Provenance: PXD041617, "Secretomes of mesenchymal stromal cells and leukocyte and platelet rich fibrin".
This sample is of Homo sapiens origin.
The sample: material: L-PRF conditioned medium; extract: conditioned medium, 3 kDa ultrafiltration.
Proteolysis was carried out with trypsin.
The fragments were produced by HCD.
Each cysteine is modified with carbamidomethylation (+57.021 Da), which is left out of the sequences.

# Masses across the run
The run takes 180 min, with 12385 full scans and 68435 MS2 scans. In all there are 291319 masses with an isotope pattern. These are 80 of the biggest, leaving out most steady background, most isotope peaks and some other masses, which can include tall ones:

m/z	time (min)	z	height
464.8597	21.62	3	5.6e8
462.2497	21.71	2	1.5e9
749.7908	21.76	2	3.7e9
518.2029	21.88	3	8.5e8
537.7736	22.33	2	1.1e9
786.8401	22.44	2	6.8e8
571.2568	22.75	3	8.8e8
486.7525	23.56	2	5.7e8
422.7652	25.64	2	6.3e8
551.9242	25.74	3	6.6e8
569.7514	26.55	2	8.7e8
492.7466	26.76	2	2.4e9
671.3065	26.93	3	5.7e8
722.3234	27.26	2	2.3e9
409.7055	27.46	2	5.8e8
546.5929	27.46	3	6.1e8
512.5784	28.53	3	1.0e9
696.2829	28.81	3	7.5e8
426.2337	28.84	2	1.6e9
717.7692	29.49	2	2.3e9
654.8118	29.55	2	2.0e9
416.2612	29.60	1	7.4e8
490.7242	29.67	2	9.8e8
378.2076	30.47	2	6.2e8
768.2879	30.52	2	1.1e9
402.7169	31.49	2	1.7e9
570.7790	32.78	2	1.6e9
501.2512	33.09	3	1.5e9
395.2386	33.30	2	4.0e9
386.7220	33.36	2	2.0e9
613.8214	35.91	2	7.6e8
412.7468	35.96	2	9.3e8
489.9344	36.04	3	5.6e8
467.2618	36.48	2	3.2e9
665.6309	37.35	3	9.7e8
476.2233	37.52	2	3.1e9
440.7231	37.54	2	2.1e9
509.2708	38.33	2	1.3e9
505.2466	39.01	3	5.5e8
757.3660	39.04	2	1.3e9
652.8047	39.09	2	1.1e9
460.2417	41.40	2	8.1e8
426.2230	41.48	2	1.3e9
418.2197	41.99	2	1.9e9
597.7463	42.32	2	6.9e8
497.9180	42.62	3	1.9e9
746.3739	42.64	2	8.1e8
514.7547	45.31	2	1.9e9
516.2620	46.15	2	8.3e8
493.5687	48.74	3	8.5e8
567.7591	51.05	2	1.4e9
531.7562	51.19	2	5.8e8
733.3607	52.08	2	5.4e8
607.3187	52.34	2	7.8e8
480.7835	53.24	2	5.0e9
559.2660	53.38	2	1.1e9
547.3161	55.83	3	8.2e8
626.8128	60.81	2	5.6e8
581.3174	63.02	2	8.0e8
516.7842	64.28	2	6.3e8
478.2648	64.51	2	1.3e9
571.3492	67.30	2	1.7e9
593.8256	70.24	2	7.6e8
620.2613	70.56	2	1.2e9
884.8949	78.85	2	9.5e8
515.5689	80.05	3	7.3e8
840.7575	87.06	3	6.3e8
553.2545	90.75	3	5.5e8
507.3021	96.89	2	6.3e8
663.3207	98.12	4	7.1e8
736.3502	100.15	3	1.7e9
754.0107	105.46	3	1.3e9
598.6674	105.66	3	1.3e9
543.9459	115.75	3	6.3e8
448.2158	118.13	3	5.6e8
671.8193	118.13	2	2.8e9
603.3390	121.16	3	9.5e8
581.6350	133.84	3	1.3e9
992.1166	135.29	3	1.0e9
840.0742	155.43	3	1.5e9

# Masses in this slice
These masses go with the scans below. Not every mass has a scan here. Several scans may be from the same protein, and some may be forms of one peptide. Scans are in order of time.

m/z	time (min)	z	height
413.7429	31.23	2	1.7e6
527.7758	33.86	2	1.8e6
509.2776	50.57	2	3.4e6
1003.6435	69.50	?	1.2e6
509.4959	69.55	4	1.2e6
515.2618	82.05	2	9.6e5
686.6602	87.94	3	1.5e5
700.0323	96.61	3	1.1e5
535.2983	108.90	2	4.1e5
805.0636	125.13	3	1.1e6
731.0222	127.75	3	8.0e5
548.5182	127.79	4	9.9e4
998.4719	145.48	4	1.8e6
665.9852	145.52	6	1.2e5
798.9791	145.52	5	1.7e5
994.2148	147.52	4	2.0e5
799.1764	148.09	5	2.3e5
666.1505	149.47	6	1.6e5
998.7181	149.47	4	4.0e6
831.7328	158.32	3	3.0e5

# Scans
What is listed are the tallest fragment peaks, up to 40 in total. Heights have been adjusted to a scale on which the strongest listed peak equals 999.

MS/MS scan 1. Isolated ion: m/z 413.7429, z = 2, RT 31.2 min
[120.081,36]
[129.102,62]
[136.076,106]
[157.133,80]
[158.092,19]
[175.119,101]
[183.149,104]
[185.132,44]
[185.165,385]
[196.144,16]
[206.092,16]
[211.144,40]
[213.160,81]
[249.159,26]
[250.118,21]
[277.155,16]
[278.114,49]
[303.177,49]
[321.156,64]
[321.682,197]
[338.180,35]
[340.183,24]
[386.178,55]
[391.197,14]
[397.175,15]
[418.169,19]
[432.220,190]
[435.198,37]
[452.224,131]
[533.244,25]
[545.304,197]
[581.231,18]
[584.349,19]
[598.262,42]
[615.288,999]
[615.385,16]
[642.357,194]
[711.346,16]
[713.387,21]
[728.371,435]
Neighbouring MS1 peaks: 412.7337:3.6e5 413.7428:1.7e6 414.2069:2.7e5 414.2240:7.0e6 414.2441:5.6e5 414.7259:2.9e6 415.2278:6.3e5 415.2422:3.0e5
Putative peptide: LAPLEGAR
Confidence: almost certain, 99%
Protein: Alpha-1B-glycoprotein (A1BG, P04217)
What each peak is: 175.119 is y1, 303.177 is y3, 432.220 is y4, 545.304 is y5, 642.357 is y6, 321.682 is y6++, 713.387 is y7, 158.092 is y1-NH3, 157.133 is a2

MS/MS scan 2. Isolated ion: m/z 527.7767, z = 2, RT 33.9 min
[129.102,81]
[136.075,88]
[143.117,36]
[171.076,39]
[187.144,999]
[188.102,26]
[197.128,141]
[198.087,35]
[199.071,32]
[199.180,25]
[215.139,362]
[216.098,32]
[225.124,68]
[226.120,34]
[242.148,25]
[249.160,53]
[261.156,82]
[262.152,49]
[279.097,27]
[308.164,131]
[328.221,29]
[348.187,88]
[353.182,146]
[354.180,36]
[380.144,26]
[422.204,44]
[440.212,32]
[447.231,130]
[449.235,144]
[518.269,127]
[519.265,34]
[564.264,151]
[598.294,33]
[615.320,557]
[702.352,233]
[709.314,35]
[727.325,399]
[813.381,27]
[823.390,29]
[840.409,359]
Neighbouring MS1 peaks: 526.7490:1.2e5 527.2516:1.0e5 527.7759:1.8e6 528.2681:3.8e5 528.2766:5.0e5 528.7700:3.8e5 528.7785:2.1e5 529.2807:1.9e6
Putative peptide: TLIYDTSNK
Confidence: almost certain, 99%
Protein: Immunoglobulin lambda variable 7-46 (IGLV7-46, A0A075B6I9)
What each peak is: 261.156 is y2, 348.187 is y3, 449.235 is y4, 225.124 is y4++, 564.264 is y5, 727.325 is y6, 840.409 is y7, 215.139 is b2, 328.221 is b3, 129.102 is y1-H2O, 709.314 is y6-H2O, 823.390 is y7-NH3, 197.128 is b2-H2O, 187.144 is a2, 519.265 is parent-NH3++, 279.097 is internal YD, 380.144 is internal YDT, 136.075 is immonium Y

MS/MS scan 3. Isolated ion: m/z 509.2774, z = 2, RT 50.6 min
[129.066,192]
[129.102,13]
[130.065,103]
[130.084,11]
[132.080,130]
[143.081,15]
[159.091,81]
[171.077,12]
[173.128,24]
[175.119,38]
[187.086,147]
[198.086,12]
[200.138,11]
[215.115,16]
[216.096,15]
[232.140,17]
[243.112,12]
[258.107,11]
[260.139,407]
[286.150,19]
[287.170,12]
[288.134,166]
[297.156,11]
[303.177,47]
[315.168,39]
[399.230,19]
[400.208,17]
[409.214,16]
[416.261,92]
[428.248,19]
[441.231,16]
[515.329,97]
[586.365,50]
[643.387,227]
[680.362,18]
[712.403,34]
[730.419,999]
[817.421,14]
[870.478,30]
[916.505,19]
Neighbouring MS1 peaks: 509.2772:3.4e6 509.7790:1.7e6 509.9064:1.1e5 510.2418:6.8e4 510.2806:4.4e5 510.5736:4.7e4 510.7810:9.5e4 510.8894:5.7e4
Putative peptide: TWSGAVLAGR
Confidence: almost certain, 99%
Protein: Alpha-1B-glycoprotein (A1BG, P04217)
What each peak is: 175.119 is y1, 232.140 is y2, 303.177 is y3, 416.261 is y4, 515.329 is y5, 586.365 is y6, 643.387 is y7, 730.419 is y8, 916.505 is y9, 288.134 is b2, 215.115 is y2-NH3, 286.150 is y3-NH3, 399.230 is y4-NH3, 712.403 is y8-H2O, 260.139 is a2, 129.066 is internal GA, 198.086 is internal SGA-H2O, 216.096 is internal SGA, 315.168 is internal SGAV, 159.091 is immonium W

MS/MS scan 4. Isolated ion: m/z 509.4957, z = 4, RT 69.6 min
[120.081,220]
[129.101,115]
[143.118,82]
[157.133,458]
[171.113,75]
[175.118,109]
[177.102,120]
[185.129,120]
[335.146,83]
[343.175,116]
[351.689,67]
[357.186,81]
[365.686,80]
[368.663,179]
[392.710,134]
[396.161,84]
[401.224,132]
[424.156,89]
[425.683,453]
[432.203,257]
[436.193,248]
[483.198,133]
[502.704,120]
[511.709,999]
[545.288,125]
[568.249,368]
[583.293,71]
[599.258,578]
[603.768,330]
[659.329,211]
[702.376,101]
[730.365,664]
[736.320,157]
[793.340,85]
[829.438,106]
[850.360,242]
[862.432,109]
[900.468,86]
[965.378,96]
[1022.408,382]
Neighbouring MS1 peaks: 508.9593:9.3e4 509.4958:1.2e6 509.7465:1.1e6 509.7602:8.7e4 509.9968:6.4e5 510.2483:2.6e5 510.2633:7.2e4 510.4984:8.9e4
Putative peptide: FFHLNAVALGDGGHYTCR
Confidence: almost certain, 99%
Protein: Alpha-1B-glycoprotein (A1BG, P04217)
What each peak is: 175.118 is y1, 335.146 is y2, 436.193 is y3, 599.258 is y4, 736.320 is y5, 368.663 is y5++, 793.340 is y6, 850.360 is y7, 425.683 is y7++, 965.378 is y8, 483.198 is y8++, 1022.408 is y9, 511.709 is y9++, 568.249 is y10++, 603.768 is y11++, 432.203 is b3, 545.288 is b4, 659.329 is b5, 730.365 is b6, 365.686 is b6++, 829.438 is b7, 900.468 is b8, 502.704 is y9-H2O++, 143.118 is internal AV-CO, 157.133 is internal AL-CO, 171.113 is internal AV, 185.129 is internal AL, 120.081 is immonium F

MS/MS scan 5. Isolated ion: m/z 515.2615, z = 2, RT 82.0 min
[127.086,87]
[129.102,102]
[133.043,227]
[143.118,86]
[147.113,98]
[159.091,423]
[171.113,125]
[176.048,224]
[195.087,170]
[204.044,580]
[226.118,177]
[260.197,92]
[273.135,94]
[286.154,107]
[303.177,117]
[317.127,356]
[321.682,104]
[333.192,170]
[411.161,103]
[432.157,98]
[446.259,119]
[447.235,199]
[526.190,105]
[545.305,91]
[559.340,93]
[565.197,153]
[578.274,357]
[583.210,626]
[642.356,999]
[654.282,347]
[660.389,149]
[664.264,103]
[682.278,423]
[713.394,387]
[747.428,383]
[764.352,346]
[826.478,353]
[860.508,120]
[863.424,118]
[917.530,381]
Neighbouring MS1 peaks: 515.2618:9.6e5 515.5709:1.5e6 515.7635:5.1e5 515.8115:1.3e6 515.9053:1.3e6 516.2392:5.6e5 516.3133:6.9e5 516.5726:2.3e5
Against scan 1, this peptide measures about 203.04 Da heavier. Shared peaks include scan 1's y3, y5, y6, y6++ and y7.
Putative peptide: [+43.0058]-CLAPLEGAR
Confidence: highly likely, 90%
Protein: Alpha-1B-glycoprotein (A1BG, P04217)
What each peak is: 303.177 is y3, 545.305 is y5, 642.356 is y6, 321.682 is y6++, 713.394 is y7, 826.478 is y8, 204.044 is b1, 317.127 is b2, 286.154 is y3-NH3, 176.048 is a1, 133.043 is immonium C(cam)

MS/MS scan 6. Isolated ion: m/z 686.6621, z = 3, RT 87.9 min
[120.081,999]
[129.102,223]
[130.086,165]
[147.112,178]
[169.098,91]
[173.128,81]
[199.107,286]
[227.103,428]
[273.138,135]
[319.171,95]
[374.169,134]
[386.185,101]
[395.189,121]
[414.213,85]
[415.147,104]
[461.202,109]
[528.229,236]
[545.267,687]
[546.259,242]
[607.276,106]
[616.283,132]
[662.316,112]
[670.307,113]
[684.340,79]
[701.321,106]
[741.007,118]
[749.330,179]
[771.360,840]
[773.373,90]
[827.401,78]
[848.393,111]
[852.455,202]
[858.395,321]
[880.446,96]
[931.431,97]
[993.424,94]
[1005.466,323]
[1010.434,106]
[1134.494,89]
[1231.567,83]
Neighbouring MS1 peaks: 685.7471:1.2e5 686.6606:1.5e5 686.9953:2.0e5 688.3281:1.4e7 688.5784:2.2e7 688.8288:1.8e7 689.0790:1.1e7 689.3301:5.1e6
Putative peptide: LSDETLPAPEFSPEPESGR
Confidence: highly likely, 90%
Protein: Alpha-1B-glycoprotein (A1BG, P04217)
What each peak is: 319.171 is y3, 545.267 is y5, 273.138 is y5++, 771.360 is y7, 386.185 is y7++, 858.395 is y8, 1005.466 is y9, 1134.494 is y10, 1231.567 is y11, 616.283 is y11++, 827.401 is b8, 607.276 is y11-H2O++, 528.229 is b5-H2O, 173.128 is a2, 169.098 is internal PA, 199.107 is internal PE-CO, 227.103 is internal PE, 374.169 is internal PEF, 395.189 is internal PAPE, 461.202 is internal PEFS, 120.081 is immonium F

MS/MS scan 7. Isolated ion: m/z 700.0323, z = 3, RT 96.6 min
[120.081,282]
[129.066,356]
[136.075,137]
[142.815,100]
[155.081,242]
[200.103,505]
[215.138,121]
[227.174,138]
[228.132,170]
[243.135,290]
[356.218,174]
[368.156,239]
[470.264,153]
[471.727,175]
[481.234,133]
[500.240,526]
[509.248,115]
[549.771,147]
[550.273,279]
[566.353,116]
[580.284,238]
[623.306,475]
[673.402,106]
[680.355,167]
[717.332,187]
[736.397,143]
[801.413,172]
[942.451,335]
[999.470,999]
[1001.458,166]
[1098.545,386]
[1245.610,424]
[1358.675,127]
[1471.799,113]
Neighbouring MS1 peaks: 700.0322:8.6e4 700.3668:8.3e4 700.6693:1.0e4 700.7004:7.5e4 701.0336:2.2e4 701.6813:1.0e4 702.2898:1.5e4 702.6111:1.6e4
Putative peptide: GAAANLELIFVGPQHAGNYR
Confidence: almost certain, 99%
Protein: Alpha-1B-glycoprotein (A1BG, P04217)
What each peak is: 509.248 is y4, 580.284 is y5, 717.332 is y6, 942.451 is y8, 471.727 is y8++, 999.470 is y9, 500.240 is y9++, 1098.545 is y10, 549.771 is y10++, 1245.610 is y11, 623.306 is y11++, 1358.675 is y12, 1471.799 is y13, 736.397 is y13++, 129.066 is b2, 200.103 is b3, 368.156 is b5-NH3, 481.234 is b6-NH3, 155.081 is internal GP, 215.138 is internal LE-CO, 227.174 is internal LI, 228.132 is internal NL, 243.135 is internal LE, 356.218 is internal LEL, 470.264 is internal NLEL, 120.081 is immonium F, 136.075 is immonium Y

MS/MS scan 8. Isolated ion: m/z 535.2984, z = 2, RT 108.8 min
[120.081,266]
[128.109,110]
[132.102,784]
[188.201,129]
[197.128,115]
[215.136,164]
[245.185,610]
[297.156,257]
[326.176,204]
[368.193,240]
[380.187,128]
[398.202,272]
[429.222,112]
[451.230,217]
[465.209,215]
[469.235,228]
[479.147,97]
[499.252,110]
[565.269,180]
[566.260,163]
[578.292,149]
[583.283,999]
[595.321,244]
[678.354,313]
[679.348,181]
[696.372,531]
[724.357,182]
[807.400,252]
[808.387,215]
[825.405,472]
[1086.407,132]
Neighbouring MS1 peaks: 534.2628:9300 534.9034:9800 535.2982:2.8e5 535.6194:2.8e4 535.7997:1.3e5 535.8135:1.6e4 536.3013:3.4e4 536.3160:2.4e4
Putative peptide: TPGAAANLELI
Confidence: almost certain, 99%
Protein: Alpha-1B-glycoprotein (A1BG, P04217)
What each peak is: 132.102 is y1, 245.185 is y2, 398.202 is b5, 469.235 is b6, 583.283 is b7, 696.372 is b8, 825.405 is b9, 380.187 is b5-H2O, 451.230 is b6-H2O, 565.269 is b7-H2O, 566.260 is b7-NH3, 678.354 is b8-H2O, 679.348 is b8-NH3, 807.400 is b9-H2O, 808.387 is b9-NH3, 297.156 is internal PGAA, 368.193 is internal PGAAA

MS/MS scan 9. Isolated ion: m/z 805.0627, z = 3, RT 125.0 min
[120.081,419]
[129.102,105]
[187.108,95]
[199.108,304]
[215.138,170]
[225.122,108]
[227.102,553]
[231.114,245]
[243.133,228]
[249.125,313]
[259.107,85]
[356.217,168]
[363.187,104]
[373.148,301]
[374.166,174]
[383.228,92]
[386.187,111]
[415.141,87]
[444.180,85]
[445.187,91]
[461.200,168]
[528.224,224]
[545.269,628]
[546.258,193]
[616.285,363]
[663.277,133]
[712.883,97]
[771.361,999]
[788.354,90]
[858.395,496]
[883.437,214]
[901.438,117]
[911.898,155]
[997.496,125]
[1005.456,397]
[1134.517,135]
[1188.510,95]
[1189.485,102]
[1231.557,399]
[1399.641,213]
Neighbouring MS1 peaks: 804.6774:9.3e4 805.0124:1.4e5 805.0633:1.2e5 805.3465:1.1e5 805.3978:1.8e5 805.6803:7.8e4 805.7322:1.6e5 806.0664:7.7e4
Against scan 6, the neutral mass is about 355.20 Da heavier. The peaks in common include scan 6's y5, y7, y7++, y8, y9, y10, y11 and y11++.
Putative peptide: ELILSDETLPAPEFSPEPESGR
Confidence: highly likely, 90%
Protein: Alpha-1B-glycoprotein (A1BG, P04217)
What each peak is: 545.269 is y5, 771.361 is y7, 386.187 is y7++, 858.395 is y8, 1005.456 is y9, 1134.517 is y10, 1231.557 is y11, 616.285 is y11++, 1399.641 is y13, 243.133 is b2, 356.217 is b3, 901.438 is b8, 225.122 is b2-H2O, 883.437 is b8-H2O, 215.138 is a2, 199.108 is internal PE-CO, 227.102 is internal PE, 383.228 is internal TLPA, 461.200 is internal PEFS, 120.081 is immonium F

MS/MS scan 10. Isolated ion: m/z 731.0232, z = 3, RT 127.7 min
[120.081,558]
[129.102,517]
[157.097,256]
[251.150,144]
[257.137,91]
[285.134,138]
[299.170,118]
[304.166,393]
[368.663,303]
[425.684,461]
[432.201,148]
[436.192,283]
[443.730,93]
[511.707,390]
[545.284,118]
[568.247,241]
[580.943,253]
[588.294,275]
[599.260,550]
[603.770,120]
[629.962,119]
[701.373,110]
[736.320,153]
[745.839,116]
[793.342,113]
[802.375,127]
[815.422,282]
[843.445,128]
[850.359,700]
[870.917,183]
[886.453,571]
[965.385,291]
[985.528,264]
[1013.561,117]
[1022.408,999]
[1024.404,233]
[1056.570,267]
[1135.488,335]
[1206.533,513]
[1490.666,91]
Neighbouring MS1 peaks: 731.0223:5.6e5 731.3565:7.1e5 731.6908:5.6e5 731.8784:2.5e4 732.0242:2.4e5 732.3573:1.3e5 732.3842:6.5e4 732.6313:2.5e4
Relative to scan 4, the neutral mass is about 156.09 Da heavier. Shared peaks include scan 4's y6, y7, y7++, y8, y9, y9++, y10++ and y11++. Moved by the same mass, divided by the ion's charge: scan 4's b3 to 588.294 (b4 here), b4 to 701.373 (b5 here), b5 to 815.422 (b6 here), b6 to 886.453 (b7 here), b6++ to 443.730 (b7++ here).
Putative peptide: [+43.0058]-IFFHLNAVALGDGGHYTCR
Confidence: highly likely, 90%
Protein: Alpha-1B-glycoprotein (A1BG, P04217)
What each peak is: 436.192 is y3, 599.260 is y4, 736.320 is y5, 368.663 is y5++, 793.342 is y6, 850.359 is y7, 425.684 is y7++, 965.385 is y8, 1022.408 is y9, 511.707 is y9++, 1135.488 is y10, 568.247 is y10++, 1206.533 is y11, 603.770 is y11++, 1490.666 is y14, 745.839 is y14++, 802.375 is y15++, 870.917 is y16++, 580.943 is y16+++, 157.097 is b1, 304.166 is b2, 588.294 is b4, 701.373 is b5, 815.422 is b6, 886.453 is b7, 443.730 is b7++, 985.528 is b8, 1056.570 is b9, 129.102 is a1, 251.150 is internal HL, 257.137 is internal FH-CO, 285.134 is internal FH, 299.170 is internal LNA, 432.201 is internal FFH, 545.284 is internal FFHL, 120.081 is immonium F

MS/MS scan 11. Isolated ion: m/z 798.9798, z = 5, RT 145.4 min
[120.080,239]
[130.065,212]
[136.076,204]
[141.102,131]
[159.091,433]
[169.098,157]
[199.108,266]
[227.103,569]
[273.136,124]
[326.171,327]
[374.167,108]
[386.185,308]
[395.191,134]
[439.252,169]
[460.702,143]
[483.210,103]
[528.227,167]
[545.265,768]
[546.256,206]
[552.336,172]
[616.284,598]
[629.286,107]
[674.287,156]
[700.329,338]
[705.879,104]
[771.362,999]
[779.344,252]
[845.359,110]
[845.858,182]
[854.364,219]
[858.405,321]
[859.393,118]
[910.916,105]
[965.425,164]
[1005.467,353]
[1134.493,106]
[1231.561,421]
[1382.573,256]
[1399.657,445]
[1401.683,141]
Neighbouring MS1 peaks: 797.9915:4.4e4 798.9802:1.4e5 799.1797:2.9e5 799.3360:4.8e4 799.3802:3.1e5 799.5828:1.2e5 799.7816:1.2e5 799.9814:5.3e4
Relative to scan 9, the neutral mass is about 1577.70 Da heavier. Shared peaks include scan 9's y7, y7++, y8, y9, y10, y11, y11++ and y13.
Putative peptide: LHDNQNGWSGDSAPVELILSDETLPAPEFSPEPESGR
Confidence: highly likely, 90%
Protein: Alpha-1B-glycoprotein (A1BG, P04217)
What each peak is: 545.265 is y5, 273.136 is y5++, 771.362 is y7, 386.185 is y7++, 858.405 is y8, 1005.467 is y9, 1134.493 is y10, 1231.561 is y11, 616.284 is y11++, 1399.657 is y13, 700.329 is y13++, 779.344 is b7, 965.425 is b8, 483.210 is b8++, 1382.573 is b13, 854.364 is b16++, 910.916 is b17++, 845.359 is b16-H2O++, 845.858 is b16-NH3++, 141.102 is internal AP-CO, 169.098 is internal AP, 199.108 is internal PE-CO, 227.103 is internal PE, 326.171 is internal PVE, 395.191 is internal PAPE, 439.252 is internal PVEL, 552.336 is internal PVELI, 120.080 is immonium F, 159.091 is immonium W

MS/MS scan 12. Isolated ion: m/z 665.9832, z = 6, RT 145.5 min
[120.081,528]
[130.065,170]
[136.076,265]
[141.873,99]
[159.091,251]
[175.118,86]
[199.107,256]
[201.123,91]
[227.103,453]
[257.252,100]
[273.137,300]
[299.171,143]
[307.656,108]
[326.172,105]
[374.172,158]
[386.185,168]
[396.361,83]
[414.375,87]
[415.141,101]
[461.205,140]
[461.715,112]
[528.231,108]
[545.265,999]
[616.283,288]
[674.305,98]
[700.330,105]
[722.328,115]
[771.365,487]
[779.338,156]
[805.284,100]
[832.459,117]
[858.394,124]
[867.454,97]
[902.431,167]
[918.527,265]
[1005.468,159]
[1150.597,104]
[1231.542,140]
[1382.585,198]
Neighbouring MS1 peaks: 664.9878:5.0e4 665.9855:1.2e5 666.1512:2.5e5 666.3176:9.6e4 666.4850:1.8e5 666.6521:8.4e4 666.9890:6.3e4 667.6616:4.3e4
Same neutral mass as scan 11, in a different charge state and at about the same time. Recurring here: scan 11's y5++, y7, y7++, y8, y9, y11, y11++ and y13++.
Putative peptide: LHDNQNGWSGDSAPVELILSDETLPAPEFSPEPESGR
Confidence: highly likely, 90%
Protein: Alpha-1B-glycoprotein (A1BG, P04217)
What each peak is: 175.118 is y1, 545.265 is y5, 273.137 is y5++, 674.305 is y6, 771.365 is y7, 386.185 is y7++, 858.394 is y8, 1005.468 is y9, 1231.542 is y11, 616.283 is y11++, 700.330 is y13++, 722.328 is b6, 779.338 is b7, 1382.585 is b13, 528.231 is y5-NH3, 199.107 is internal PE-CO, 201.123 is internal LS, 227.103 is internal PE, 326.172 is internal PVE, 374.172 is internal PEF, 461.205 is internal PEFS, 120.081 is immonium F, 159.091 is immonium W

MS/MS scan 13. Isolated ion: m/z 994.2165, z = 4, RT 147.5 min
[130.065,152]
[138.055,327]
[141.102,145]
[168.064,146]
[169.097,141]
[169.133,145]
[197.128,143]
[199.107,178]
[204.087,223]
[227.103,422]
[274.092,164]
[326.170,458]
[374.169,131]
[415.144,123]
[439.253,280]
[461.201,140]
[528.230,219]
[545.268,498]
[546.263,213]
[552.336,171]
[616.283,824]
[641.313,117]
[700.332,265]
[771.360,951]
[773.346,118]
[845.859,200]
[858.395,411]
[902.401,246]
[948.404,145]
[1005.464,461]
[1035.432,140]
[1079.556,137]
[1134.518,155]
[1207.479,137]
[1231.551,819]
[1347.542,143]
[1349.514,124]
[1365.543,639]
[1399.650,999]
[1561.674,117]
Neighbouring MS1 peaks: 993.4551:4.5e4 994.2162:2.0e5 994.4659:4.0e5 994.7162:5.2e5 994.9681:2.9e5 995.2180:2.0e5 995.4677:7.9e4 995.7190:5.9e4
Putative peptide: LHDN[-17.0265]QNGWSGDSAPVELILSDETLPAPEFSPEPESGR
Confidence: less likely, 15%
Competing matches: LHDNQN[-17.0265]GWSGDSAPVELILSDETLPAPEFSPEPESGR (less likely, 15%); LHDNQ[-17.0265]NGWSGDSAPVELILSDETLPAPEFSPEPESGR (less likely, 10%)
Positional isomers that this scan does not fully resolve.
Protein: Alpha-1B-glycoprotein (A1BG, P04217), if the peptide is right
What each peak is for the first candidate: 545.268 is y5, 771.360 is y7, 858.395 is y8, 1005.464 is y9, 1134.518 is y10, 1231.551 is y11, 616.283 is y11++, 1399.650 is y13, 700.332 is y13++, 948.404 is b8, 1035.432 is b9, 1207.479 is b11, 1365.543 is b13, 1561.674 is b15, 845.859 is b16++, 902.401 is b17++, 1347.542 is b13-H2O, 141.102 is internal AP-CO, 169.097 is internal AP, 169.133 is internal PV-CO, 197.128 is internal PV, 199.107 is internal PE-CO, 227.103 is internal PE, 326.170 is internal PVE, 374.169 is internal PEF, 439.253 is internal PVEL, 461.201 is internal PEFS, 552.336 is internal PVELI

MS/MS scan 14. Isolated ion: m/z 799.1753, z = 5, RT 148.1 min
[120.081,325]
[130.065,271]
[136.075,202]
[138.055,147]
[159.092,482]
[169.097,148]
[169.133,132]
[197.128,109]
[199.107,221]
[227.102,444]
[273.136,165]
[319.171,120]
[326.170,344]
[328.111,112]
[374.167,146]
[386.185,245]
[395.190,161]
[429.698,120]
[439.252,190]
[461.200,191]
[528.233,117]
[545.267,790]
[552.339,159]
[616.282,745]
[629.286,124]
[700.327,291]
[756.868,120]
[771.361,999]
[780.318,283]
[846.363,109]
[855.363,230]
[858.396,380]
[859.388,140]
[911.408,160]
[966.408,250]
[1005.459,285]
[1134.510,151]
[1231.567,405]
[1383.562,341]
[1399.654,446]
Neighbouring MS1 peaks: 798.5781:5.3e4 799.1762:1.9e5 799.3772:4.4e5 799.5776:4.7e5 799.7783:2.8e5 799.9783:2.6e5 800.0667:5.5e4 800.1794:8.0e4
Compared with scan 11, the neutral mass is about 0.98 Da heavier. Shared peaks include scan 11's y7++, y8, y9, y10, y11, y11++, y13 and y13++. Shifted by that mass, divided by the ion's charge: scan 11's b7 to 780.318, b8 to 966.408, b13 to 1383.562, b17++ to 911.408.
Putative peptide: LHDNQN[+0.9840]GWSGDSAPVELILSDETLPAPEFSPEPESGR
Confidence: more likely than not, 65%
Competing matches: LHDN[+0.9840]QNGWSGDSAPVELILSDETLPAPEFSPEPESGR (less likely, 15%); LHDNQ[+0.9840]NGWSGDSAPVELILSDETLPAPEFSPEPESGR (less likely, 5%)
Positional isomers that this scan does not fully resolve.
Protein: Alpha-1B-glycoprotein (A1BG, P04217)
What each peak is for the first candidate: 319.171 is y3, 545.267 is y5, 273.136 is y5++, 771.361 is y7, 386.185 is y7++, 858.396 is y8, 429.698 is y8++, 1005.459 is y9, 1134.510 is y10, 1231.567 is y11, 616.282 is y11++, 1399.654 is y13, 700.327 is y13++, 756.868 is y14++, 780.318 is b7, 966.408 is b8, 1383.562 is b13, 911.408 is b17++, 528.233 is y5-NH3, 846.363 is b16-NH3++, 169.097 is internal AP, 169.133 is internal PV-CO, 197.128 is internal PV, 199.107 is internal PE-CO, 227.102 is internal PE, 326.170 is internal PVE, 395.190 is internal PAPE, 439.252 is internal PVEL, 461.200 is internal PEFS, 552.339 is internal PVELI, 120.081 is immonium F, 159.092 is immonium W

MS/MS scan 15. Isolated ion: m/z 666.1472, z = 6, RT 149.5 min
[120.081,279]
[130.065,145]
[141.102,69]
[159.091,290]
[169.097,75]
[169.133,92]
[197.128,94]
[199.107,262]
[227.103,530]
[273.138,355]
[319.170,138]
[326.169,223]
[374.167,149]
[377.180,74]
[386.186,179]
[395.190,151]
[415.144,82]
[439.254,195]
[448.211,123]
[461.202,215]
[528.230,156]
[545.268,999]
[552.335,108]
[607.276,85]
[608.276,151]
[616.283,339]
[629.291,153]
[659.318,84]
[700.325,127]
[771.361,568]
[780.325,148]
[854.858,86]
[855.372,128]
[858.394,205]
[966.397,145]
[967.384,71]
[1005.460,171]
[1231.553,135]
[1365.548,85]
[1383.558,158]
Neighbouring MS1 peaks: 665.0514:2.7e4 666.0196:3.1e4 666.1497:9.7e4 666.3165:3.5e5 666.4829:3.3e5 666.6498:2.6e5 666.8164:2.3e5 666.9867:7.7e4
Compared with scan 11, this peptide measures about 0.98 Da heavier. Recurring here: scan 11's y5++, y7, y7++, y8, y9, y11, y11++ and y13++. Shifted by that mass, divided by the ion's charge: scan 11's b7 to 780.325, b8 to 966.397, b13 to 1383.558, b16++ to 854.858.
Putative peptide: LHDNQN[+0.9840]GWSGDSAPVELILSDETLPAPEFSPEPESGR
Confidence: highly likely, 85%
Protein: Alpha-1B-glycoprotein (A1BG, P04217)
What each peak is: 319.170 is y3, 448.211 is y4, 545.268 is y5, 273.138 is y5++, 771.361 is y7, 386.186 is y7++, 858.394 is y8, 1005.460 is y9, 1231.553 is y11, 616.283 is y11++, 700.325 is y13++, 608.276 is b5, 780.325 is b7, 966.397 is b8, 1383.558 is b13, 854.858 is b16++, 377.180 is y7-H2O++, 607.276 is y11-H2O++, 1365.548 is b13-H2O, 141.102 is internal AP-CO, 169.097 is internal AP, 169.133 is internal PV-CO, 197.128 is internal PV, 199.107 is internal PE-CO, 227.103 is internal PE, 326.169 is internal PVE, 374.167 is internal PEF, 395.190 is internal PAPE, 439.254 is internal PVEL, 461.202 is internal PEFS, 552.335 is internal PVELI, 629.291 is internal PAPEFS, 120.081 is immonium F, 159.091 is immonium W

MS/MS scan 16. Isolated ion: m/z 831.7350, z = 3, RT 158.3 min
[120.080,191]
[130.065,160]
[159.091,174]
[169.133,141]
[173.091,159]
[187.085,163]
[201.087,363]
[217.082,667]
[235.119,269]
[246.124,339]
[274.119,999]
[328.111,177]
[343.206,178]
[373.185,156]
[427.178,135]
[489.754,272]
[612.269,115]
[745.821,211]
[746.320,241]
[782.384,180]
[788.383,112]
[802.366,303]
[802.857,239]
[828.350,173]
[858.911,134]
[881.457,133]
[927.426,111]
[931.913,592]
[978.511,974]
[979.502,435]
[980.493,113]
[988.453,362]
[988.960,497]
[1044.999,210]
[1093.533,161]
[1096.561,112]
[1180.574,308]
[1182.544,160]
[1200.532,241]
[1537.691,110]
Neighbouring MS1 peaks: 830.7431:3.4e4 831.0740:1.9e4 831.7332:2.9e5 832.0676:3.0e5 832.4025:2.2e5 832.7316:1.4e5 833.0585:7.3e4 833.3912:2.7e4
Putative peptide: SWVPHTFESELSDPVELLVAES, carrying a sodium ion in place of a proton (+21.982 Da) at an undetermined site
Confidence: highly likely, 90%
Protein: Alpha-1B-glycoprotein (A1BG, P04217)
What each peak is: 782.384 is y7, 881.457 is y8, 978.511 is y9, 1093.533 is y10, 1180.574 is y11, 274.119 is b2, 373.185 is b3, 1200.532 is b10, 931.913 is b16++, 988.453 is b17++, 1044.999 is b18++, 217.082 is y2-H2O, 246.124 is a2, 173.091 is internal AE-CO, 201.087 is internal AE, 235.119 is internal PH, 120.080 is immonium F, 159.091 is immonium W, 988.960 is b17++ 13C

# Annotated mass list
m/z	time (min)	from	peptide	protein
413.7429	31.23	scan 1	LAPLEGAR	A1BG
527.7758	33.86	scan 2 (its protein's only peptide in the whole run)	TLIYDTSNK	IGLV7-46 (rests on one peptide)
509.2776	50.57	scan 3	TWSGAVLAGR	A1BG
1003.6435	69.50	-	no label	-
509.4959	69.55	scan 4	FFHLNAVALGDGGHYTCR	A1BG
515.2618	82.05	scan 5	[+43.0058]-CLAPLEGAR	A1BG
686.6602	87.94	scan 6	LSDETLPAPEFSPEPESGR	A1BG
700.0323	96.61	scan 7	GAAANLELIFVGPQHAGNYR	A1BG
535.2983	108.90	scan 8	TPGAAANLELI	A1BG
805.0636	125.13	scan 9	ELILSDETLPAPEFSPEPESGR	A1BG
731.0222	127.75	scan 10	[+43.0058]-IFFHLNAVALGDGGHYTCR	A1BG
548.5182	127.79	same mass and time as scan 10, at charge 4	[+43.0058]-IFFHLNAVALGDGGHYTCR	A1BG
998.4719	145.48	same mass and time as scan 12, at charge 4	LHDNQNGWSGDSAPVELILSDETLPAPEFSPEPESGR	A1BG
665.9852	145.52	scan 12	LHDNQNGWSGDSAPVELILSDETLPAPEFSPEPESGR	A1BG
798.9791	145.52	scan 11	LHDNQNGWSGDSAPVELILSDETLPAPEFSPEPESGR	A1BG
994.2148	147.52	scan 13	LHDN[-17.0265]QNGWSGDSAPVELILSDETLPAPEFSPEPESGR (only a guess)	A1BG, if the peptide is right
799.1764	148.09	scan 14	LHDNQN[+0.9840]GWSGDSAPVELILSDETLPAPEFSPEPESGR (site uncertain)	A1BG
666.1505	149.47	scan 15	LHDNQN[+0.9840]GWSGDSAPVELILSDETLPAPEFSPEPESGR	A1BG
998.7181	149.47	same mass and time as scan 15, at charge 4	LHDNQN[+0.9840]GWSGDSAPVELILSDETLPAPEFSPEPESGR	A1BG
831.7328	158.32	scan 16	SWVPHTFESELSDPVELLVAES plus a sodium ion in place of a proton (+21.982 Da), site not determined	A1BG

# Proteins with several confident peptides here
- Scans 1, 3, 4, 5, 6, 7, 8, 9, 10, 11, 12, 14, 15 and 16: 11 peptides of Alpha-1B-glycoprotein (A1BG, P04217). These scans cover residues 262-280, 283-319, 325-333, 408-417, 448-469 and 474-495 of its 495 residues. Scan 13 may belong here too.